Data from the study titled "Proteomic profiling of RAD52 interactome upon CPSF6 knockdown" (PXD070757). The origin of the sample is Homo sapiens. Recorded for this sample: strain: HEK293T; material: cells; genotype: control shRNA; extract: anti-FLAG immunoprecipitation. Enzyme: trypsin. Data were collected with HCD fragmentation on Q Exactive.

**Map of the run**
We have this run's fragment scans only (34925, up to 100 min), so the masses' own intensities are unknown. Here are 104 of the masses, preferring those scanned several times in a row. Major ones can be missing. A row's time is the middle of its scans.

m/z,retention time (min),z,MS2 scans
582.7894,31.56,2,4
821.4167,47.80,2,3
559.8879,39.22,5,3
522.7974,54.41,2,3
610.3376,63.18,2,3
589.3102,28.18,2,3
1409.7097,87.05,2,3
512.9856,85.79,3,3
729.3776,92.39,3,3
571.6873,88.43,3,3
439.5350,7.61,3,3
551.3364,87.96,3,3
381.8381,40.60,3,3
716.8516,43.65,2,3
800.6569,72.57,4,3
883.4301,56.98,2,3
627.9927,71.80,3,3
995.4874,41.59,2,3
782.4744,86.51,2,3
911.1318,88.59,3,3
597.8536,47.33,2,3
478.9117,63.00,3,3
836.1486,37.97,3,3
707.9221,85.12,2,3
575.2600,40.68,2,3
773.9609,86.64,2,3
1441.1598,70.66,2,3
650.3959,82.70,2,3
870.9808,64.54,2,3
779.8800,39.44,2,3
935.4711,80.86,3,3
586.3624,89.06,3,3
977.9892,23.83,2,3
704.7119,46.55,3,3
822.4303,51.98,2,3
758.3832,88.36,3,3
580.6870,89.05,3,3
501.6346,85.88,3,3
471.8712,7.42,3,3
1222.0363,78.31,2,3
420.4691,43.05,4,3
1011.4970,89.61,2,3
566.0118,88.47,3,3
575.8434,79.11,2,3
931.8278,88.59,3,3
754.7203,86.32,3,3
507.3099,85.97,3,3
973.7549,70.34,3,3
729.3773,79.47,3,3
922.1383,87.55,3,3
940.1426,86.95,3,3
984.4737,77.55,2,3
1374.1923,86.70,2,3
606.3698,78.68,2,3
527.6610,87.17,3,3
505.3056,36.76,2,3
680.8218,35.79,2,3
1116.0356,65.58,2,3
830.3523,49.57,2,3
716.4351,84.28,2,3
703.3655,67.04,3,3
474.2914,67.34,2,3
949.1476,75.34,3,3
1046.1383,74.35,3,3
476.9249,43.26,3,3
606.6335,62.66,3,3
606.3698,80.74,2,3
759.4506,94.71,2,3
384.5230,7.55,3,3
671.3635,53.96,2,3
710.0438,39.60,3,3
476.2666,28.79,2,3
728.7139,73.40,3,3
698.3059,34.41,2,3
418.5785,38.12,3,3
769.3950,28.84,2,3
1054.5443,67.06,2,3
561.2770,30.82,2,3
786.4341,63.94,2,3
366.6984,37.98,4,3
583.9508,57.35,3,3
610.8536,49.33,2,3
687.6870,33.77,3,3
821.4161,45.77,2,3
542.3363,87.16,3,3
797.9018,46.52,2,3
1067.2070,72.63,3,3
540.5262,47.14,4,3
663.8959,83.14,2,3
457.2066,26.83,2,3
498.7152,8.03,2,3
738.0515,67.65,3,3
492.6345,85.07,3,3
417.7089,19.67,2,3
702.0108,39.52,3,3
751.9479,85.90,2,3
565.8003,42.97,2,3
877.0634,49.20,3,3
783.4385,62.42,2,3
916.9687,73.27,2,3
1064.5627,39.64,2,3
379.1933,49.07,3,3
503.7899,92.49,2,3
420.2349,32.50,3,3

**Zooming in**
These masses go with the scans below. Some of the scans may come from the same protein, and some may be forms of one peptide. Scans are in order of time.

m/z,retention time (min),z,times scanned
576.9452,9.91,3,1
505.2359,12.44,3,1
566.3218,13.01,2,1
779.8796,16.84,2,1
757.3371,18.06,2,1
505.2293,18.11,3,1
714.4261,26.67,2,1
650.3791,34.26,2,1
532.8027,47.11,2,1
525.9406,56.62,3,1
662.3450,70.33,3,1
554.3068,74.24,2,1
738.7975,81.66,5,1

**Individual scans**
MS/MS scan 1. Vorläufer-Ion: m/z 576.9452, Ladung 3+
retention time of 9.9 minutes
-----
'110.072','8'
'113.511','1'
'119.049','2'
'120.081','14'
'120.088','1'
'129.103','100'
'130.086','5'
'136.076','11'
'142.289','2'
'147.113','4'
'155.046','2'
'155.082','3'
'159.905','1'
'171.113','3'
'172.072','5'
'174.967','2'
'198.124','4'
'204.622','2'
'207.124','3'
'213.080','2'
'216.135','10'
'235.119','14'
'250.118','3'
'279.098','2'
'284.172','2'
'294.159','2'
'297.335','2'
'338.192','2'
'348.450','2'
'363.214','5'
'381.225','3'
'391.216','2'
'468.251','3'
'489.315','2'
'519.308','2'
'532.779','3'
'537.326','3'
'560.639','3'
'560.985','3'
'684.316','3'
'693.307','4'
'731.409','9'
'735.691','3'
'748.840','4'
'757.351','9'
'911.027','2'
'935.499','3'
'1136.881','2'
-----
Marked peaks:
imm H: 110.072
imm F: 120.081
y1-18: 129.103
y1-17: 130.086
imm Y: 136.076
y1: 147.113
b2-18: 198.124
b2: 216.135
y2: 284.172
y3-18: 363.214
y3: 381.225
y8(2+): 468.251
y9(2+): 532.779
y4: 537.326
y6: 731.409
y13-17(2+): 748.840
y13(2+): 757.351
y8: 935.499
Ranked matches:
* SKGNYDEGFGHRPHK (confidence 99%)
From: LIM domain and actin-binding protein 1 (LIMA1, Q9UHB6)

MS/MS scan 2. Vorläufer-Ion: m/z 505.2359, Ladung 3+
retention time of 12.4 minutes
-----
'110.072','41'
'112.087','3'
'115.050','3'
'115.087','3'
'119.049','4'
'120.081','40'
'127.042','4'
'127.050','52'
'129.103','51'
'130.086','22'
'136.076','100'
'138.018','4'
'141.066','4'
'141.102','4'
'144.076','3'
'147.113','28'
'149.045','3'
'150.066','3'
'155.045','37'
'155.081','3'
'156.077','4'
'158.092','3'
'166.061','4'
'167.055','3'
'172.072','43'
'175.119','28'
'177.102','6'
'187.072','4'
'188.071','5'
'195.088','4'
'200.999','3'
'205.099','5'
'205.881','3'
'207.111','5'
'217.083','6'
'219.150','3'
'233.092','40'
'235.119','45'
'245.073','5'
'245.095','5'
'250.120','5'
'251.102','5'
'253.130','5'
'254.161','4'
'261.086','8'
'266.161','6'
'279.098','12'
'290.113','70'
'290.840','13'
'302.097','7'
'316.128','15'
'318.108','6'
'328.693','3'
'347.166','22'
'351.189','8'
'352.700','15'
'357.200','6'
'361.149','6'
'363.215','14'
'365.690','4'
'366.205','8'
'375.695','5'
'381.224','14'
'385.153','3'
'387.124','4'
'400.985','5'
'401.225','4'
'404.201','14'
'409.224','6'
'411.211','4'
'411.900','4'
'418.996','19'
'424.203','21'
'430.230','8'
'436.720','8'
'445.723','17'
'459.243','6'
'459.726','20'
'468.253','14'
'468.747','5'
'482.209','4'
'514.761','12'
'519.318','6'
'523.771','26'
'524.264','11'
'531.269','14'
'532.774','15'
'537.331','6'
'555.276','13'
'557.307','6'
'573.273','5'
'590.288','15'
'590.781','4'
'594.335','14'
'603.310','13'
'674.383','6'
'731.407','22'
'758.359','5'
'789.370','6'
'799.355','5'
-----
Compared with scan 1, the neutral mass is about 215.13 Da lighter. The peaks in common include scan 1's y1, y3, y4, y6, y8(2+) and y9(2+).
Marked peaks:
imm H: 110.072
imm R-17: 112.087
imm F: 120.081
y1-18: 129.103
y1-17: 130.086
imm Y: 136.076
a2: 144.076
y1: 147.113
b2-17: 155.045
b2: 172.072
y2-18: 266.161
DEG internal: 302.097
b3-17: 318.108
GHR internal: 351.189
y3-18: 363.215
y6(2+): 366.205
y3: 381.224
y8(2+): 468.253
y4-18: 519.318
y9-18(2+): 523.771
y9-17(2+): 524.264
y9(2+): 532.774
y4: 537.331
y10(2+): 590.288
y5: 674.383
y6: 731.407
Ranked matches:
* GNYDEGFGHRPHK (confidence 99%)
From: LIM domain and actin-binding protein 1 (LIMA1, Q9UHB6)

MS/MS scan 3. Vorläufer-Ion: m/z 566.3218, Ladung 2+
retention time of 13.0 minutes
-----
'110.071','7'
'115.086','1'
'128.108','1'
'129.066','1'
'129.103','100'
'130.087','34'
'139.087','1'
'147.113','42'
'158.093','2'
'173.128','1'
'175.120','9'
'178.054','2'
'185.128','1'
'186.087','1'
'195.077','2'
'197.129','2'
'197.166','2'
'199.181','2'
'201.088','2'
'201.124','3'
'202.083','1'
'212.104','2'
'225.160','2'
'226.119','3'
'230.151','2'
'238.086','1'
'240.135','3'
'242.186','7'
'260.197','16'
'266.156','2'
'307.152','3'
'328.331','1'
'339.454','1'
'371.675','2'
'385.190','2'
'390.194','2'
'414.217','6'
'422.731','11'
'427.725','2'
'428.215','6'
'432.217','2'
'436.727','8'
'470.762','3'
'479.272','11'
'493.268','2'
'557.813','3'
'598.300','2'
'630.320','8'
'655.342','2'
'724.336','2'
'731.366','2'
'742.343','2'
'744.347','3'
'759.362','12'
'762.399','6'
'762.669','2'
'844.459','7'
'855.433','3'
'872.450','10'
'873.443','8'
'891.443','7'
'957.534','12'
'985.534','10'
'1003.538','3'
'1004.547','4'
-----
Marked peaks:
y1-18: 129.103
y1-17: 130.087
y1: 147.113
b2: 230.151
y2-18: 242.186
y2: 260.197
b5-17(2+): 307.152
b6-17(2+): 371.675
b7-18(2+): 427.725
b7-17(2+): 428.215
b7(2+): 436.727
b8(2+): 493.268
prec-17(2+): 557.813
b5: 630.320
a6: 731.366
b6-17: 742.343
b6: 759.362
b7: 872.450
a8: 957.534
b8: 985.534
y8: 1003.538
y8 M+1: 1004.547
Ranked matches:
* KTERDELLK (confidence 99%)
From: Programmed cell death 6-interacting protein (PDCD6IP, Q8WUM4)

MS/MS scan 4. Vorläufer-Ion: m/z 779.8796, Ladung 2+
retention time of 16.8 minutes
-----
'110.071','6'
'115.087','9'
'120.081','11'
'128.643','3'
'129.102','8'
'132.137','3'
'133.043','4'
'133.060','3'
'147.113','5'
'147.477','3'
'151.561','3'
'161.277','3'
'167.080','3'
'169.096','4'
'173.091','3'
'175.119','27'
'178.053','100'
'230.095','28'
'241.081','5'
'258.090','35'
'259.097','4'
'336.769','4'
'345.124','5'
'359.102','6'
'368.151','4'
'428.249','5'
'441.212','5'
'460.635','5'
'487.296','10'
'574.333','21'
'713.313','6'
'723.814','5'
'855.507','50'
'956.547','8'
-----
Marked peaks:
imm C(cam): 133.043
PA internal: 169.096
y1: 175.119
a2: 230.095
b2: 258.090
b3: 345.124
y8(2+): 428.249
y4: 487.296
y5: 574.333
y8: 855.507
y9: 956.547
Ranked matches:
* PC[Carbamidomethyl]SEETPAISPSKR (confidence 99%)
From: a variant or close relative of Deoxyuridine 5'-triphosphate nucleotidohydrolase, mitochondrial (DUT, P33316)

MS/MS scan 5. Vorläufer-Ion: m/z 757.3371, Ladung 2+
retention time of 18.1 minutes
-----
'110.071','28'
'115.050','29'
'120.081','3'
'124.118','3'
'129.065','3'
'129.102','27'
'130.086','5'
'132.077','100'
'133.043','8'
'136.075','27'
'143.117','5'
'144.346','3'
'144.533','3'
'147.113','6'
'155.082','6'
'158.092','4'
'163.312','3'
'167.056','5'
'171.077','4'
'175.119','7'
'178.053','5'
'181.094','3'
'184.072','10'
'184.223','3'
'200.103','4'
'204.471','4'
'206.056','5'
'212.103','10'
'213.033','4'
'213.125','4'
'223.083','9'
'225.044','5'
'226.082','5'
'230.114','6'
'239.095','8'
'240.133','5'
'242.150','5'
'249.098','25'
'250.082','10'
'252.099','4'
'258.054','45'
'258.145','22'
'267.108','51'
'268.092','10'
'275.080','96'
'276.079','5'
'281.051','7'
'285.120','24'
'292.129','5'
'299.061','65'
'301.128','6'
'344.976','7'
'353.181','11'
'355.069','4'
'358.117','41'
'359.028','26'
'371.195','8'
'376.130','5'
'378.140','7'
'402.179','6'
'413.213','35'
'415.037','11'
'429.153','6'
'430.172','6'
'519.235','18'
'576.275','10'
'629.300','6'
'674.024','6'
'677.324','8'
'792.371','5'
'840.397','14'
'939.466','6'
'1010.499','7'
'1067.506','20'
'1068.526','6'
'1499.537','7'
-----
Marked peaks:
imm H: 110.071
y1-18: 129.102
y1-17: 130.086
imm C(cam): 133.043
imm Y: 136.075
y1: 147.113
AGA internal: 200.103
TAG-18 internal: 212.103
TAG internal: 230.114
b2-17: 258.054
y2-18: 258.145
b2: 275.080
b3-18: 358.117
b3: 376.130
TYH internal: 402.179
y3: 413.213
b4-18: 429.153
YHE internal: 430.172
y4: 576.275
y5: 677.324
y6: 840.397
y7: 939.466
y8: 1010.499
y9: 1067.506
Ranked matches:
* NC[Carbamidomethyl]TAGAVYTYHEK (confidence 99%)
From: Nitric oxide synthase-interacting protein (NOSIP, Q9Y314)

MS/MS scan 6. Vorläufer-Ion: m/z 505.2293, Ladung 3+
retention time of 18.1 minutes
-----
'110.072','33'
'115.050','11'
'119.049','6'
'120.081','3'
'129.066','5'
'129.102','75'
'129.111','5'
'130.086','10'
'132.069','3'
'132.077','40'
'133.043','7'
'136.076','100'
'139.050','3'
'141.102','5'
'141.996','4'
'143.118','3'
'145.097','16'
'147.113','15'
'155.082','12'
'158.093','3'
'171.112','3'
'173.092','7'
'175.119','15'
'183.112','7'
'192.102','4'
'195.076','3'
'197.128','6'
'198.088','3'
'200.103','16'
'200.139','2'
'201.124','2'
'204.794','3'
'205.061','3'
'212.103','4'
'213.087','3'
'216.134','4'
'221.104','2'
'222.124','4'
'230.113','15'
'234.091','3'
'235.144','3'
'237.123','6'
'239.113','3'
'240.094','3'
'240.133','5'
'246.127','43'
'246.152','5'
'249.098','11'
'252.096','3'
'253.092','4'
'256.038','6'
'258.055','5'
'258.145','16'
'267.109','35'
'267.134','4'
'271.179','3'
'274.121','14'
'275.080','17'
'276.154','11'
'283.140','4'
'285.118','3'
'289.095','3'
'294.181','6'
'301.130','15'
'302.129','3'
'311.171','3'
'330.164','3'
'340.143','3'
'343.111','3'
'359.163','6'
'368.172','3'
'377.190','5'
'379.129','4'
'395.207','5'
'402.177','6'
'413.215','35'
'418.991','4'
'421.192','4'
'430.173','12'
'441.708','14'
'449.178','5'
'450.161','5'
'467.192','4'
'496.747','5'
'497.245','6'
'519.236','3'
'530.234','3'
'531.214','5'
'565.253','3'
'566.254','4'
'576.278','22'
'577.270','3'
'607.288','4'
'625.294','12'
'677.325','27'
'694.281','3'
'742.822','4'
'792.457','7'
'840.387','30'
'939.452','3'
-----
Same neutral mass as scan 5, in a different charge state and at about the same time. Recurring here: that scan's b2, y1, y3, y4, y5, y6 and y7.
Marked peaks:
imm H: 110.072
y1-18: 129.102
y1-17: 130.086
imm C(cam): 133.043
imm Y: 136.076
y1: 147.113
AGA internal: 200.103
TAG-18 internal: 212.103
TAG internal: 230.113
b2-17: 258.055
y2-18: 258.145
b2: 275.080
y2: 276.154
y5-18(2+): 330.164
y3-18: 395.207
TYH internal: 402.177
y3: 413.215
YHE internal: 430.173
y8-18(2+): 496.747
y8-18(2+) M+1: 497.245
y4: 576.278
y5: 677.325
y6: 840.387
y7: 939.452
Ranked matches:
* NC[Carbamidomethyl]TAGAVYTYHEK (confidence 99%)
From: Nitric oxide synthase-interacting protein (NOSIP, Q9Y314)

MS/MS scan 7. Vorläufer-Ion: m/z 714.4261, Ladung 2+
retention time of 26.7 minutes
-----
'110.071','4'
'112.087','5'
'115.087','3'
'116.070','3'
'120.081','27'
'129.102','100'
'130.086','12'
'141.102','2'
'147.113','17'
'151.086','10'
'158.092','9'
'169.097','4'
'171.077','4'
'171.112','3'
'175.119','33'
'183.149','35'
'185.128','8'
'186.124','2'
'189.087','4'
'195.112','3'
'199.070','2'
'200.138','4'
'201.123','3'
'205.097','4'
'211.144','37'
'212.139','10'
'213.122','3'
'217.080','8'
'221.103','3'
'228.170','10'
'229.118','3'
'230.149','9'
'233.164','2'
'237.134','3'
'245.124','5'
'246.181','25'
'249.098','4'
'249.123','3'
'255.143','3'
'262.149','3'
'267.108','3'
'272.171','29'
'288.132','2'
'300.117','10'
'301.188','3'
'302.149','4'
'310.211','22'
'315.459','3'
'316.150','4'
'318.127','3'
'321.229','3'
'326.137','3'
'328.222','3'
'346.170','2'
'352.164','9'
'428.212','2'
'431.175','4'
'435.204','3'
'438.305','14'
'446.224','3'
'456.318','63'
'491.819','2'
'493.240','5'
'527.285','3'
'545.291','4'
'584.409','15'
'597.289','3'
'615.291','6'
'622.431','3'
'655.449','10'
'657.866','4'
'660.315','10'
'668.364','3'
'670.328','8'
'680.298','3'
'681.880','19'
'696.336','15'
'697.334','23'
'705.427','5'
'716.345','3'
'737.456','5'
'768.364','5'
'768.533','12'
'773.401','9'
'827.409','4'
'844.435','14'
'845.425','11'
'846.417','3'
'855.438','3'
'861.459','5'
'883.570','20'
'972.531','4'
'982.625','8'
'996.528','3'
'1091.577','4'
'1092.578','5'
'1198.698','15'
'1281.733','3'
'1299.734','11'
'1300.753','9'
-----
Marked peaks:
y1-18: 129.102
y1-17: 130.086
y1: 147.113
b2-18: 212.139
b2-17: 213.122
y2-18: 228.170
b2: 230.149
y2: 246.181
TSE-18 internal: 300.117
PLV internal: 310.211
SEV internal: 316.150
TSE internal: 318.127
b4-18: 428.212
SEVD internal: 431.175
y4-18: 438.305
b4: 446.224
y4: 456.318
y9(2+): 491.819
b5-18: 527.285
b5: 545.291
y5: 584.409
y6: 655.449
b6: 660.315
prec-18(2+): 705.427
y7: 768.533
b7: 773.401
b8-17: 827.409
b8: 844.435
y8: 883.570
b9: 972.531
y9: 982.625
y11: 1198.698
b12: 1281.733
y12: 1299.734
Ranked matches:
* KTSEVDLAKPLVK (confidence 99%)
From: Programmed cell death 6-interacting protein (PDCD6IP, Q8WUM4)

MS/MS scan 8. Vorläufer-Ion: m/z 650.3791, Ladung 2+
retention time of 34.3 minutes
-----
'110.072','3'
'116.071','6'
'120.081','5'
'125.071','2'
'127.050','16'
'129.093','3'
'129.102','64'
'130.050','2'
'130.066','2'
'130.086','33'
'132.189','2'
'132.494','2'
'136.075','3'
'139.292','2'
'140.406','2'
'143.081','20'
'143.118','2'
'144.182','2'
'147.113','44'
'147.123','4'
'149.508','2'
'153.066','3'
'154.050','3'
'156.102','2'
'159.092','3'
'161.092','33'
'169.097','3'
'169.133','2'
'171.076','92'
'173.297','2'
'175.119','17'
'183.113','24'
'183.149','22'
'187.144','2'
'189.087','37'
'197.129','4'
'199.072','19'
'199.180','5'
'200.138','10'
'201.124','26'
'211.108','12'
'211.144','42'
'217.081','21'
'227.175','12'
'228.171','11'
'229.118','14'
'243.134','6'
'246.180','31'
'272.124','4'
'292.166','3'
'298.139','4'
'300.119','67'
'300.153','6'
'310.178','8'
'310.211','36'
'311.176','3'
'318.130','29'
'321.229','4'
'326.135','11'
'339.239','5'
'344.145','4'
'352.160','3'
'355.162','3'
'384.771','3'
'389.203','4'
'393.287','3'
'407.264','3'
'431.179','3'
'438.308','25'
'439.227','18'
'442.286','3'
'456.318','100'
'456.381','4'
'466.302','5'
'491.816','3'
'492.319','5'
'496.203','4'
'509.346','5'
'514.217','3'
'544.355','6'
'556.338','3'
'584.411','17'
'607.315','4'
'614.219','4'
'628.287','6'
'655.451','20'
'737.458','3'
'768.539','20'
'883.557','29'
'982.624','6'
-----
Compared with scan 7, this peptide measures about 128.09 Da lighter. Shared peaks include scan 7's y2, y4, y5, y6, y7, y8, y9 and y9(2+). Shifted by that mass: scan 7's b4 to 318.130 (b3 here).
Marked peaks:
y1-18: 129.102
y1-17: 130.086
y1: 147.113
a2: 161.092
b2-18: 171.076
PL-28 internal: 183.149
b2: 189.087
SE-18 internal: 199.072
AK internal: 200.138
EV-28 internal: 201.124
EV-18 internal: 211.108
PL internal: 211.144
SE internal: 217.081
y2-18: 228.171
EV internal: 229.118
y2: 246.180
b3-18: 300.119
DLA internal: 300.153
PLV internal: 310.211
b3: 318.130
EVD-18 internal: 326.135
KPL internal: 339.239
EVD internal: 344.145
y7(2+): 384.771
SEVD internal: 431.179
y4-18: 438.308
y8(2+): 442.286
y4: 456.318
y9(2+): 491.816
b5-18: 514.217
y10(2+): 556.338
y5: 584.411
y6: 655.451
y7: 768.539
y8: 883.557
y9: 982.624
Ranked matches:
* TSEVDLAKPLVK (confidence 99%)
From: Programmed cell death 6-interacting protein (PDCD6IP, Q8WUM4)

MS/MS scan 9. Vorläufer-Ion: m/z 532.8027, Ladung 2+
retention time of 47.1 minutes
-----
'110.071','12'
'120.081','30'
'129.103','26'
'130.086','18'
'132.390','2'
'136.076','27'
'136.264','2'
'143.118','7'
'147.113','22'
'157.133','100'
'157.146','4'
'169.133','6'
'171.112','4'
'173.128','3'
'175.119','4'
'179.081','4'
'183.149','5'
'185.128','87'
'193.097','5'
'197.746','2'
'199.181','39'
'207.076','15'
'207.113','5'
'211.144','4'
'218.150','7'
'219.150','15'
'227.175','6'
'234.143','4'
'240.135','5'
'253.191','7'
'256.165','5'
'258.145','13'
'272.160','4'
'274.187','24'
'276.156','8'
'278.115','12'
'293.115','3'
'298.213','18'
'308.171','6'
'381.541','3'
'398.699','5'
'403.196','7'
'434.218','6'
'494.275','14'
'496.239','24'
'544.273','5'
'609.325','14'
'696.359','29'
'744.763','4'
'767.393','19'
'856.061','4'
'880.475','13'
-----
Marked peaks:
y1-18: 129.103
y1-17: 130.086
imm Y: 136.076
LG-28 internal: 143.118
y1: 147.113
a2: 157.133
LG internal: 171.112
b2: 185.128
ALA internal: 256.165
y2-18: 258.145
LAS internal: 272.160
y2: 276.156
YE internal: 293.115
b3: 298.213
y4: 496.239
y5: 609.325
y6: 696.359
y7: 767.393
y8: 880.475
Ranked matches:
* LALASLGYEK (confidence 99%)
From: Programmed cell death 6-interacting protein (PDCD6IP, Q8WUM4)

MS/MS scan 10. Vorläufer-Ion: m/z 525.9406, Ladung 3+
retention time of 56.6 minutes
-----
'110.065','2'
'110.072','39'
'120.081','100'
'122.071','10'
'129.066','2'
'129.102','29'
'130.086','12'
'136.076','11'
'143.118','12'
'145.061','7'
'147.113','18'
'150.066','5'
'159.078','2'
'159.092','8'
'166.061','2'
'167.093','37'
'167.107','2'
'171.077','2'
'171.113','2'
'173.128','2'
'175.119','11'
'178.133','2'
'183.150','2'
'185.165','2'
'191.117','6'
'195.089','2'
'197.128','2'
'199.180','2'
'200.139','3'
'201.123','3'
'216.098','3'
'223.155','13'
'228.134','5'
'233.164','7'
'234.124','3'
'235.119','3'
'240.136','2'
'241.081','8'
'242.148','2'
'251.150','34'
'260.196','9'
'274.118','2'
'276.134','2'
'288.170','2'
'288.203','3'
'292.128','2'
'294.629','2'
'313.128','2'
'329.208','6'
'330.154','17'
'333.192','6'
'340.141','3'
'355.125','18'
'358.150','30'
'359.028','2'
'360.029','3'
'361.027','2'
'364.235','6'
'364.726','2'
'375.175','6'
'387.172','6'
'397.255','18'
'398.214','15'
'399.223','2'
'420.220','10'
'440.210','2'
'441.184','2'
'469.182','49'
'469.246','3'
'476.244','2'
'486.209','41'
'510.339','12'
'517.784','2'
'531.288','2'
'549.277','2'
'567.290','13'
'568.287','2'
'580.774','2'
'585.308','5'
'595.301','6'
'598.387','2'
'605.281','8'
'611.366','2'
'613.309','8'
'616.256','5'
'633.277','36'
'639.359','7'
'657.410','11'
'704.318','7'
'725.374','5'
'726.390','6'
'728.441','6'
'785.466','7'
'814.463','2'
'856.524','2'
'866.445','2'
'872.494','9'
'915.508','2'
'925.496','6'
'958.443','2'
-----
Marked peaks:
imm H: 110.072
imm F: 120.081
GA internal: 129.066
y1-18: 129.102
y1-17: 130.086
imm Y: 136.076
SG internal: 145.061
y1: 147.113
AS internal: 159.078
a1: 167.093
b1: 195.089
ASG internal: 216.098
LH-28 internal: 223.155
LH internal: 251.150
y2: 260.196
QF internal: 276.134
YQ internal: 292.128
y5(2+): 329.208
a2: 330.154
b2-18: 340.141
b2: 358.150
LHI internal: 364.235
y6(2+): 364.726
b6-18(2+): 387.172
y3: 397.255
b3-17: 469.182
b3: 486.209
y4: 510.339
a4: 605.281
b4-17: 616.256
b4: 633.277
y5: 657.410
b5: 704.318
y6: 728.441
y7: 785.466
y8: 872.494
Ranked matches:
* [Carbamidomethyl]-HYQFASGAFLHIK (confidence 85%)
* H[Carbamidomethyl]YQFASGAFLHIK (confidence 5%)
The peaks do not settle the modification site.
From: Programmed cell death 6-interacting protein (PDCD6IP, Q8WUM4)

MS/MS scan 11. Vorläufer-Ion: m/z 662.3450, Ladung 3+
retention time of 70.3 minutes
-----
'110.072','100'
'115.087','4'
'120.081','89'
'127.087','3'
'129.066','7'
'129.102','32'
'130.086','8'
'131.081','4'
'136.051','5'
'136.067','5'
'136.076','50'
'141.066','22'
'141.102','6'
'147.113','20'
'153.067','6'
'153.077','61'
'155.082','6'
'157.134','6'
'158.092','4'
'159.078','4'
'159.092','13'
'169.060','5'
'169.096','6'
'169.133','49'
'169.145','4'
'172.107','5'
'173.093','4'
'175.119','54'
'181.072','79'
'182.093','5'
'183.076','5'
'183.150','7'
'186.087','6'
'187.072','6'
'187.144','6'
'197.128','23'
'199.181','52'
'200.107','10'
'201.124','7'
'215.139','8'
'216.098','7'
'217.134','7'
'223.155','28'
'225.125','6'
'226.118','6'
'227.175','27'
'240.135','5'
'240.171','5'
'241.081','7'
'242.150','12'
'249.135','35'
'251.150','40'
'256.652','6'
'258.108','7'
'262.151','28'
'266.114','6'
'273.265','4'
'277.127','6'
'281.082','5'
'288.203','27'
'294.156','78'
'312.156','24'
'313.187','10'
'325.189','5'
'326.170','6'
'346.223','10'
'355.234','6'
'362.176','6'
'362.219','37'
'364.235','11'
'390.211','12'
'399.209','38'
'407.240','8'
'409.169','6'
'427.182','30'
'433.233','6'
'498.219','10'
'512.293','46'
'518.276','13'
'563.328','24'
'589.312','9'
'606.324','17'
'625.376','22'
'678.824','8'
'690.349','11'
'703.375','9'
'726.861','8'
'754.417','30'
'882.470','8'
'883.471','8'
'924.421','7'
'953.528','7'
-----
Marked peaks:
imm H: 110.072
AP-28 internal: 141.102
a1: 153.077
y1-17: 158.092
AP internal: 169.096
PV-28 internal: 169.133
y1: 175.119
b1: 181.072
DA internal: 187.072
PV internal: 197.128
LL-28 internal: 199.181
y3(2+): 200.107
LH-28 internal: 223.155
LL internal: 227.175
LQ internal: 242.150
LH internal: 251.150
y4(2+): 256.652
QE internal: 258.108
y2: 262.151
b2: 294.156
PVD internal: 312.156
y5(2+): 313.187
LLQ internal: 355.234
ILH internal: 364.235
y3: 399.209
b3: 407.240
PVDD internal: 427.182
y7-17(2+): 433.233
PVDDA internal: 498.219
y4: 512.293
b4-17: 518.276
b5-17: 589.312
b5: 606.324
y5: 625.376
y12(2+): 690.349
b6: 703.375
y6: 754.417
y7: 882.470
y7 M+1: 883.471
y8: 953.528
Ranked matches:
* [Carbamyl]-HLLQAPVDDAQEILHSR (confidence 90%)
From: Protein transport protein Sec23A (SEC23A, Q15436)

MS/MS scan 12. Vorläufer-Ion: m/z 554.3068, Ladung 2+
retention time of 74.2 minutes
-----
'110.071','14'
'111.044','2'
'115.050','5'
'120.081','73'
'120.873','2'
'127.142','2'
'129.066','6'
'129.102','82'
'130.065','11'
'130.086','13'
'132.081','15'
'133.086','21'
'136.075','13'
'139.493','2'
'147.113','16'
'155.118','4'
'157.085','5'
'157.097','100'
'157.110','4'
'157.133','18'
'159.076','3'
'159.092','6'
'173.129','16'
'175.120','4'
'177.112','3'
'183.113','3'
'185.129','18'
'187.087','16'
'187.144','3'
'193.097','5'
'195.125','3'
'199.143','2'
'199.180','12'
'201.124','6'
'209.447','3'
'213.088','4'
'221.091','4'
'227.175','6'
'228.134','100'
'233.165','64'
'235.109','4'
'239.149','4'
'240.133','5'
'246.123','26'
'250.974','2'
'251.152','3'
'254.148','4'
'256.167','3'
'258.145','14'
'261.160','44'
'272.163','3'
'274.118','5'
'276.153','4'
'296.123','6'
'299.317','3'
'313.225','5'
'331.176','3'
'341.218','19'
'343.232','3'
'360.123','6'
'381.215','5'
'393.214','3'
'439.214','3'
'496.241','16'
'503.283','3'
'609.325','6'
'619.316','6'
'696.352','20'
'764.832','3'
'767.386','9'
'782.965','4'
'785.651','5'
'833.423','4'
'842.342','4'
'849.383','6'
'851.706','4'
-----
Relative to scan 9, this peptide measures about 43.01 Da heavier. Shared peaks include that scan's y1, y2, y4, y5, y6 and y7. Shifted by that mass: that scan's b2 to 228.134, b3 to 341.218.
Marked peaks:
a1: 129.102
y1-17: 130.086
imm Y: 136.075
y1: 147.113
b1: 157.097
AL-28 internal: 157.133
AS internal: 159.076
SL-28 internal: 173.129
SL-18 internal: 183.113
AL internal: 185.129
GY-28 internal: 193.097
SL internal: 201.124
GY internal: 221.091
b2: 228.134
ALA internal: 256.167
y2-18: 258.145
y2: 276.153
a3: 313.225
b3: 341.218
y3: 439.214
y4: 496.241
y5: 609.325
y6: 696.352
y7: 767.386
Ranked matches:
* [Carbamyl]-LALASLGYEK (confidence 90%)
From: Programmed cell death 6-interacting protein (PDCD6IP, Q8WUM4)

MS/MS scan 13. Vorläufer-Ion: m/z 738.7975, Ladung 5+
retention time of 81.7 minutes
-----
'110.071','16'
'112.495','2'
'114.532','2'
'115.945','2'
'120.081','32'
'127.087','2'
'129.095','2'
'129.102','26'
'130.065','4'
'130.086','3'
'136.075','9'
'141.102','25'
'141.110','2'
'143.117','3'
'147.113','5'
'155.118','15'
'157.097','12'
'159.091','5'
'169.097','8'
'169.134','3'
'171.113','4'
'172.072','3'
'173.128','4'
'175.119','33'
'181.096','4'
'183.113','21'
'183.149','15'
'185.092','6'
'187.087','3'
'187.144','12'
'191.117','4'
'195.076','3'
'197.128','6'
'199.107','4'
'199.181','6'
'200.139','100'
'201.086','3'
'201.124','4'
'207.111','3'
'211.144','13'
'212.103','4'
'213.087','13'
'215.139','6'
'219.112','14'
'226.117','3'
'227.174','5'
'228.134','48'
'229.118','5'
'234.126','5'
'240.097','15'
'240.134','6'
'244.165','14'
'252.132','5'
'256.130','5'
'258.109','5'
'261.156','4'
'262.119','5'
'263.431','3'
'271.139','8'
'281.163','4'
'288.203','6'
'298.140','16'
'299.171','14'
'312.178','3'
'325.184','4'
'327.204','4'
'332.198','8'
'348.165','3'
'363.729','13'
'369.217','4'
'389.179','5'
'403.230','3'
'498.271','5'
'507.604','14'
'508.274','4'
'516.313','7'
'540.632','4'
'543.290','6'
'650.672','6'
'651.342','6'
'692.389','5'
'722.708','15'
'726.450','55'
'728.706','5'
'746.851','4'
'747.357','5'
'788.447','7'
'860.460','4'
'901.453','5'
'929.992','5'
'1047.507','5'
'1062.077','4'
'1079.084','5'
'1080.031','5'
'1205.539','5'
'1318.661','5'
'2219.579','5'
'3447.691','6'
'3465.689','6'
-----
Marked peaks:
imm H: 110.071
imm F: 120.081
a2: 129.102
b2: 157.097
y1: 175.119
GIG internal: 228.134
SPA internal: 256.130
PEA internal: 298.140
AVQ internal: 299.171
b4: 327.204
y6(2+): 363.729
y3: 403.230
b15(3+): 507.604
y4: 516.313
b16(3+): 540.632
b11(2+): 543.290
b19(3+): 650.672
b14(2+): 692.389
y6: 726.450
b21(3+): 728.706
b8: 788.447
Ranked matches:
* VGIGRPAHPEAVQAHVLGC[Carbamidomethyl]FSPAEQELLPLLLDR (confidence 90%)
From: Peptidyl-tRNA hydrolase (PTRH1, Q86Y79)

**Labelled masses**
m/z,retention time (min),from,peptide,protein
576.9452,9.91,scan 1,SKGNYDEGFGHRPHK,LIMA1
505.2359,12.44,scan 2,GNYDEGFGHRPHK,LIMA1
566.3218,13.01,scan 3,KTERDELLK,PDCD6IP
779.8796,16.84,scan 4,PC[Carbamidomethyl]SEETPAISPSKR,a variant or close relative of DUT
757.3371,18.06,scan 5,NC[Carbamidomethyl]TAGAVYTYHEK,NOSIP
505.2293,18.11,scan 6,NC[Carbamidomethyl]TAGAVYTYHEK,NOSIP
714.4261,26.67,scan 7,KTSEVDLAKPLVK,PDCD6IP
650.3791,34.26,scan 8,TSEVDLAKPLVK,PDCD6IP
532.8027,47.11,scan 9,LALASLGYEK,PDCD6IP
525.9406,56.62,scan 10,[Carbamidomethyl]-HYQFASGAFLHIK (site uncertain),PDCD6IP
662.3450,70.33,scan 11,[Carbamyl]-HLLQAPVDDAQEILHSR,SEC23A
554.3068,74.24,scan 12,[Carbamyl]-LALASLGYEK,PDCD6IP
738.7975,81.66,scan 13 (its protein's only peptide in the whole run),VGIGRPAHPEAVQAHVLGC[Carbamidomethyl]FSPAEQELLPLLLDR,PTRH1 (rests on one peptide)

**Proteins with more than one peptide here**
- Scans 1 and 2: 2 peptides of LIM domain and actin-binding protein 1 (LIMA1, Q9UHB6). These scans cover residues 448-462 of its 759 residues.
- Scans 3, 7, 8, 9, 10 and 12: 5 peptides of Programmed cell death 6-interacting protein (PDCD6IP, Q8WUM4). These scans cover residues 11-23, 111-120, 152-164 and 699-707 of its 868 residues.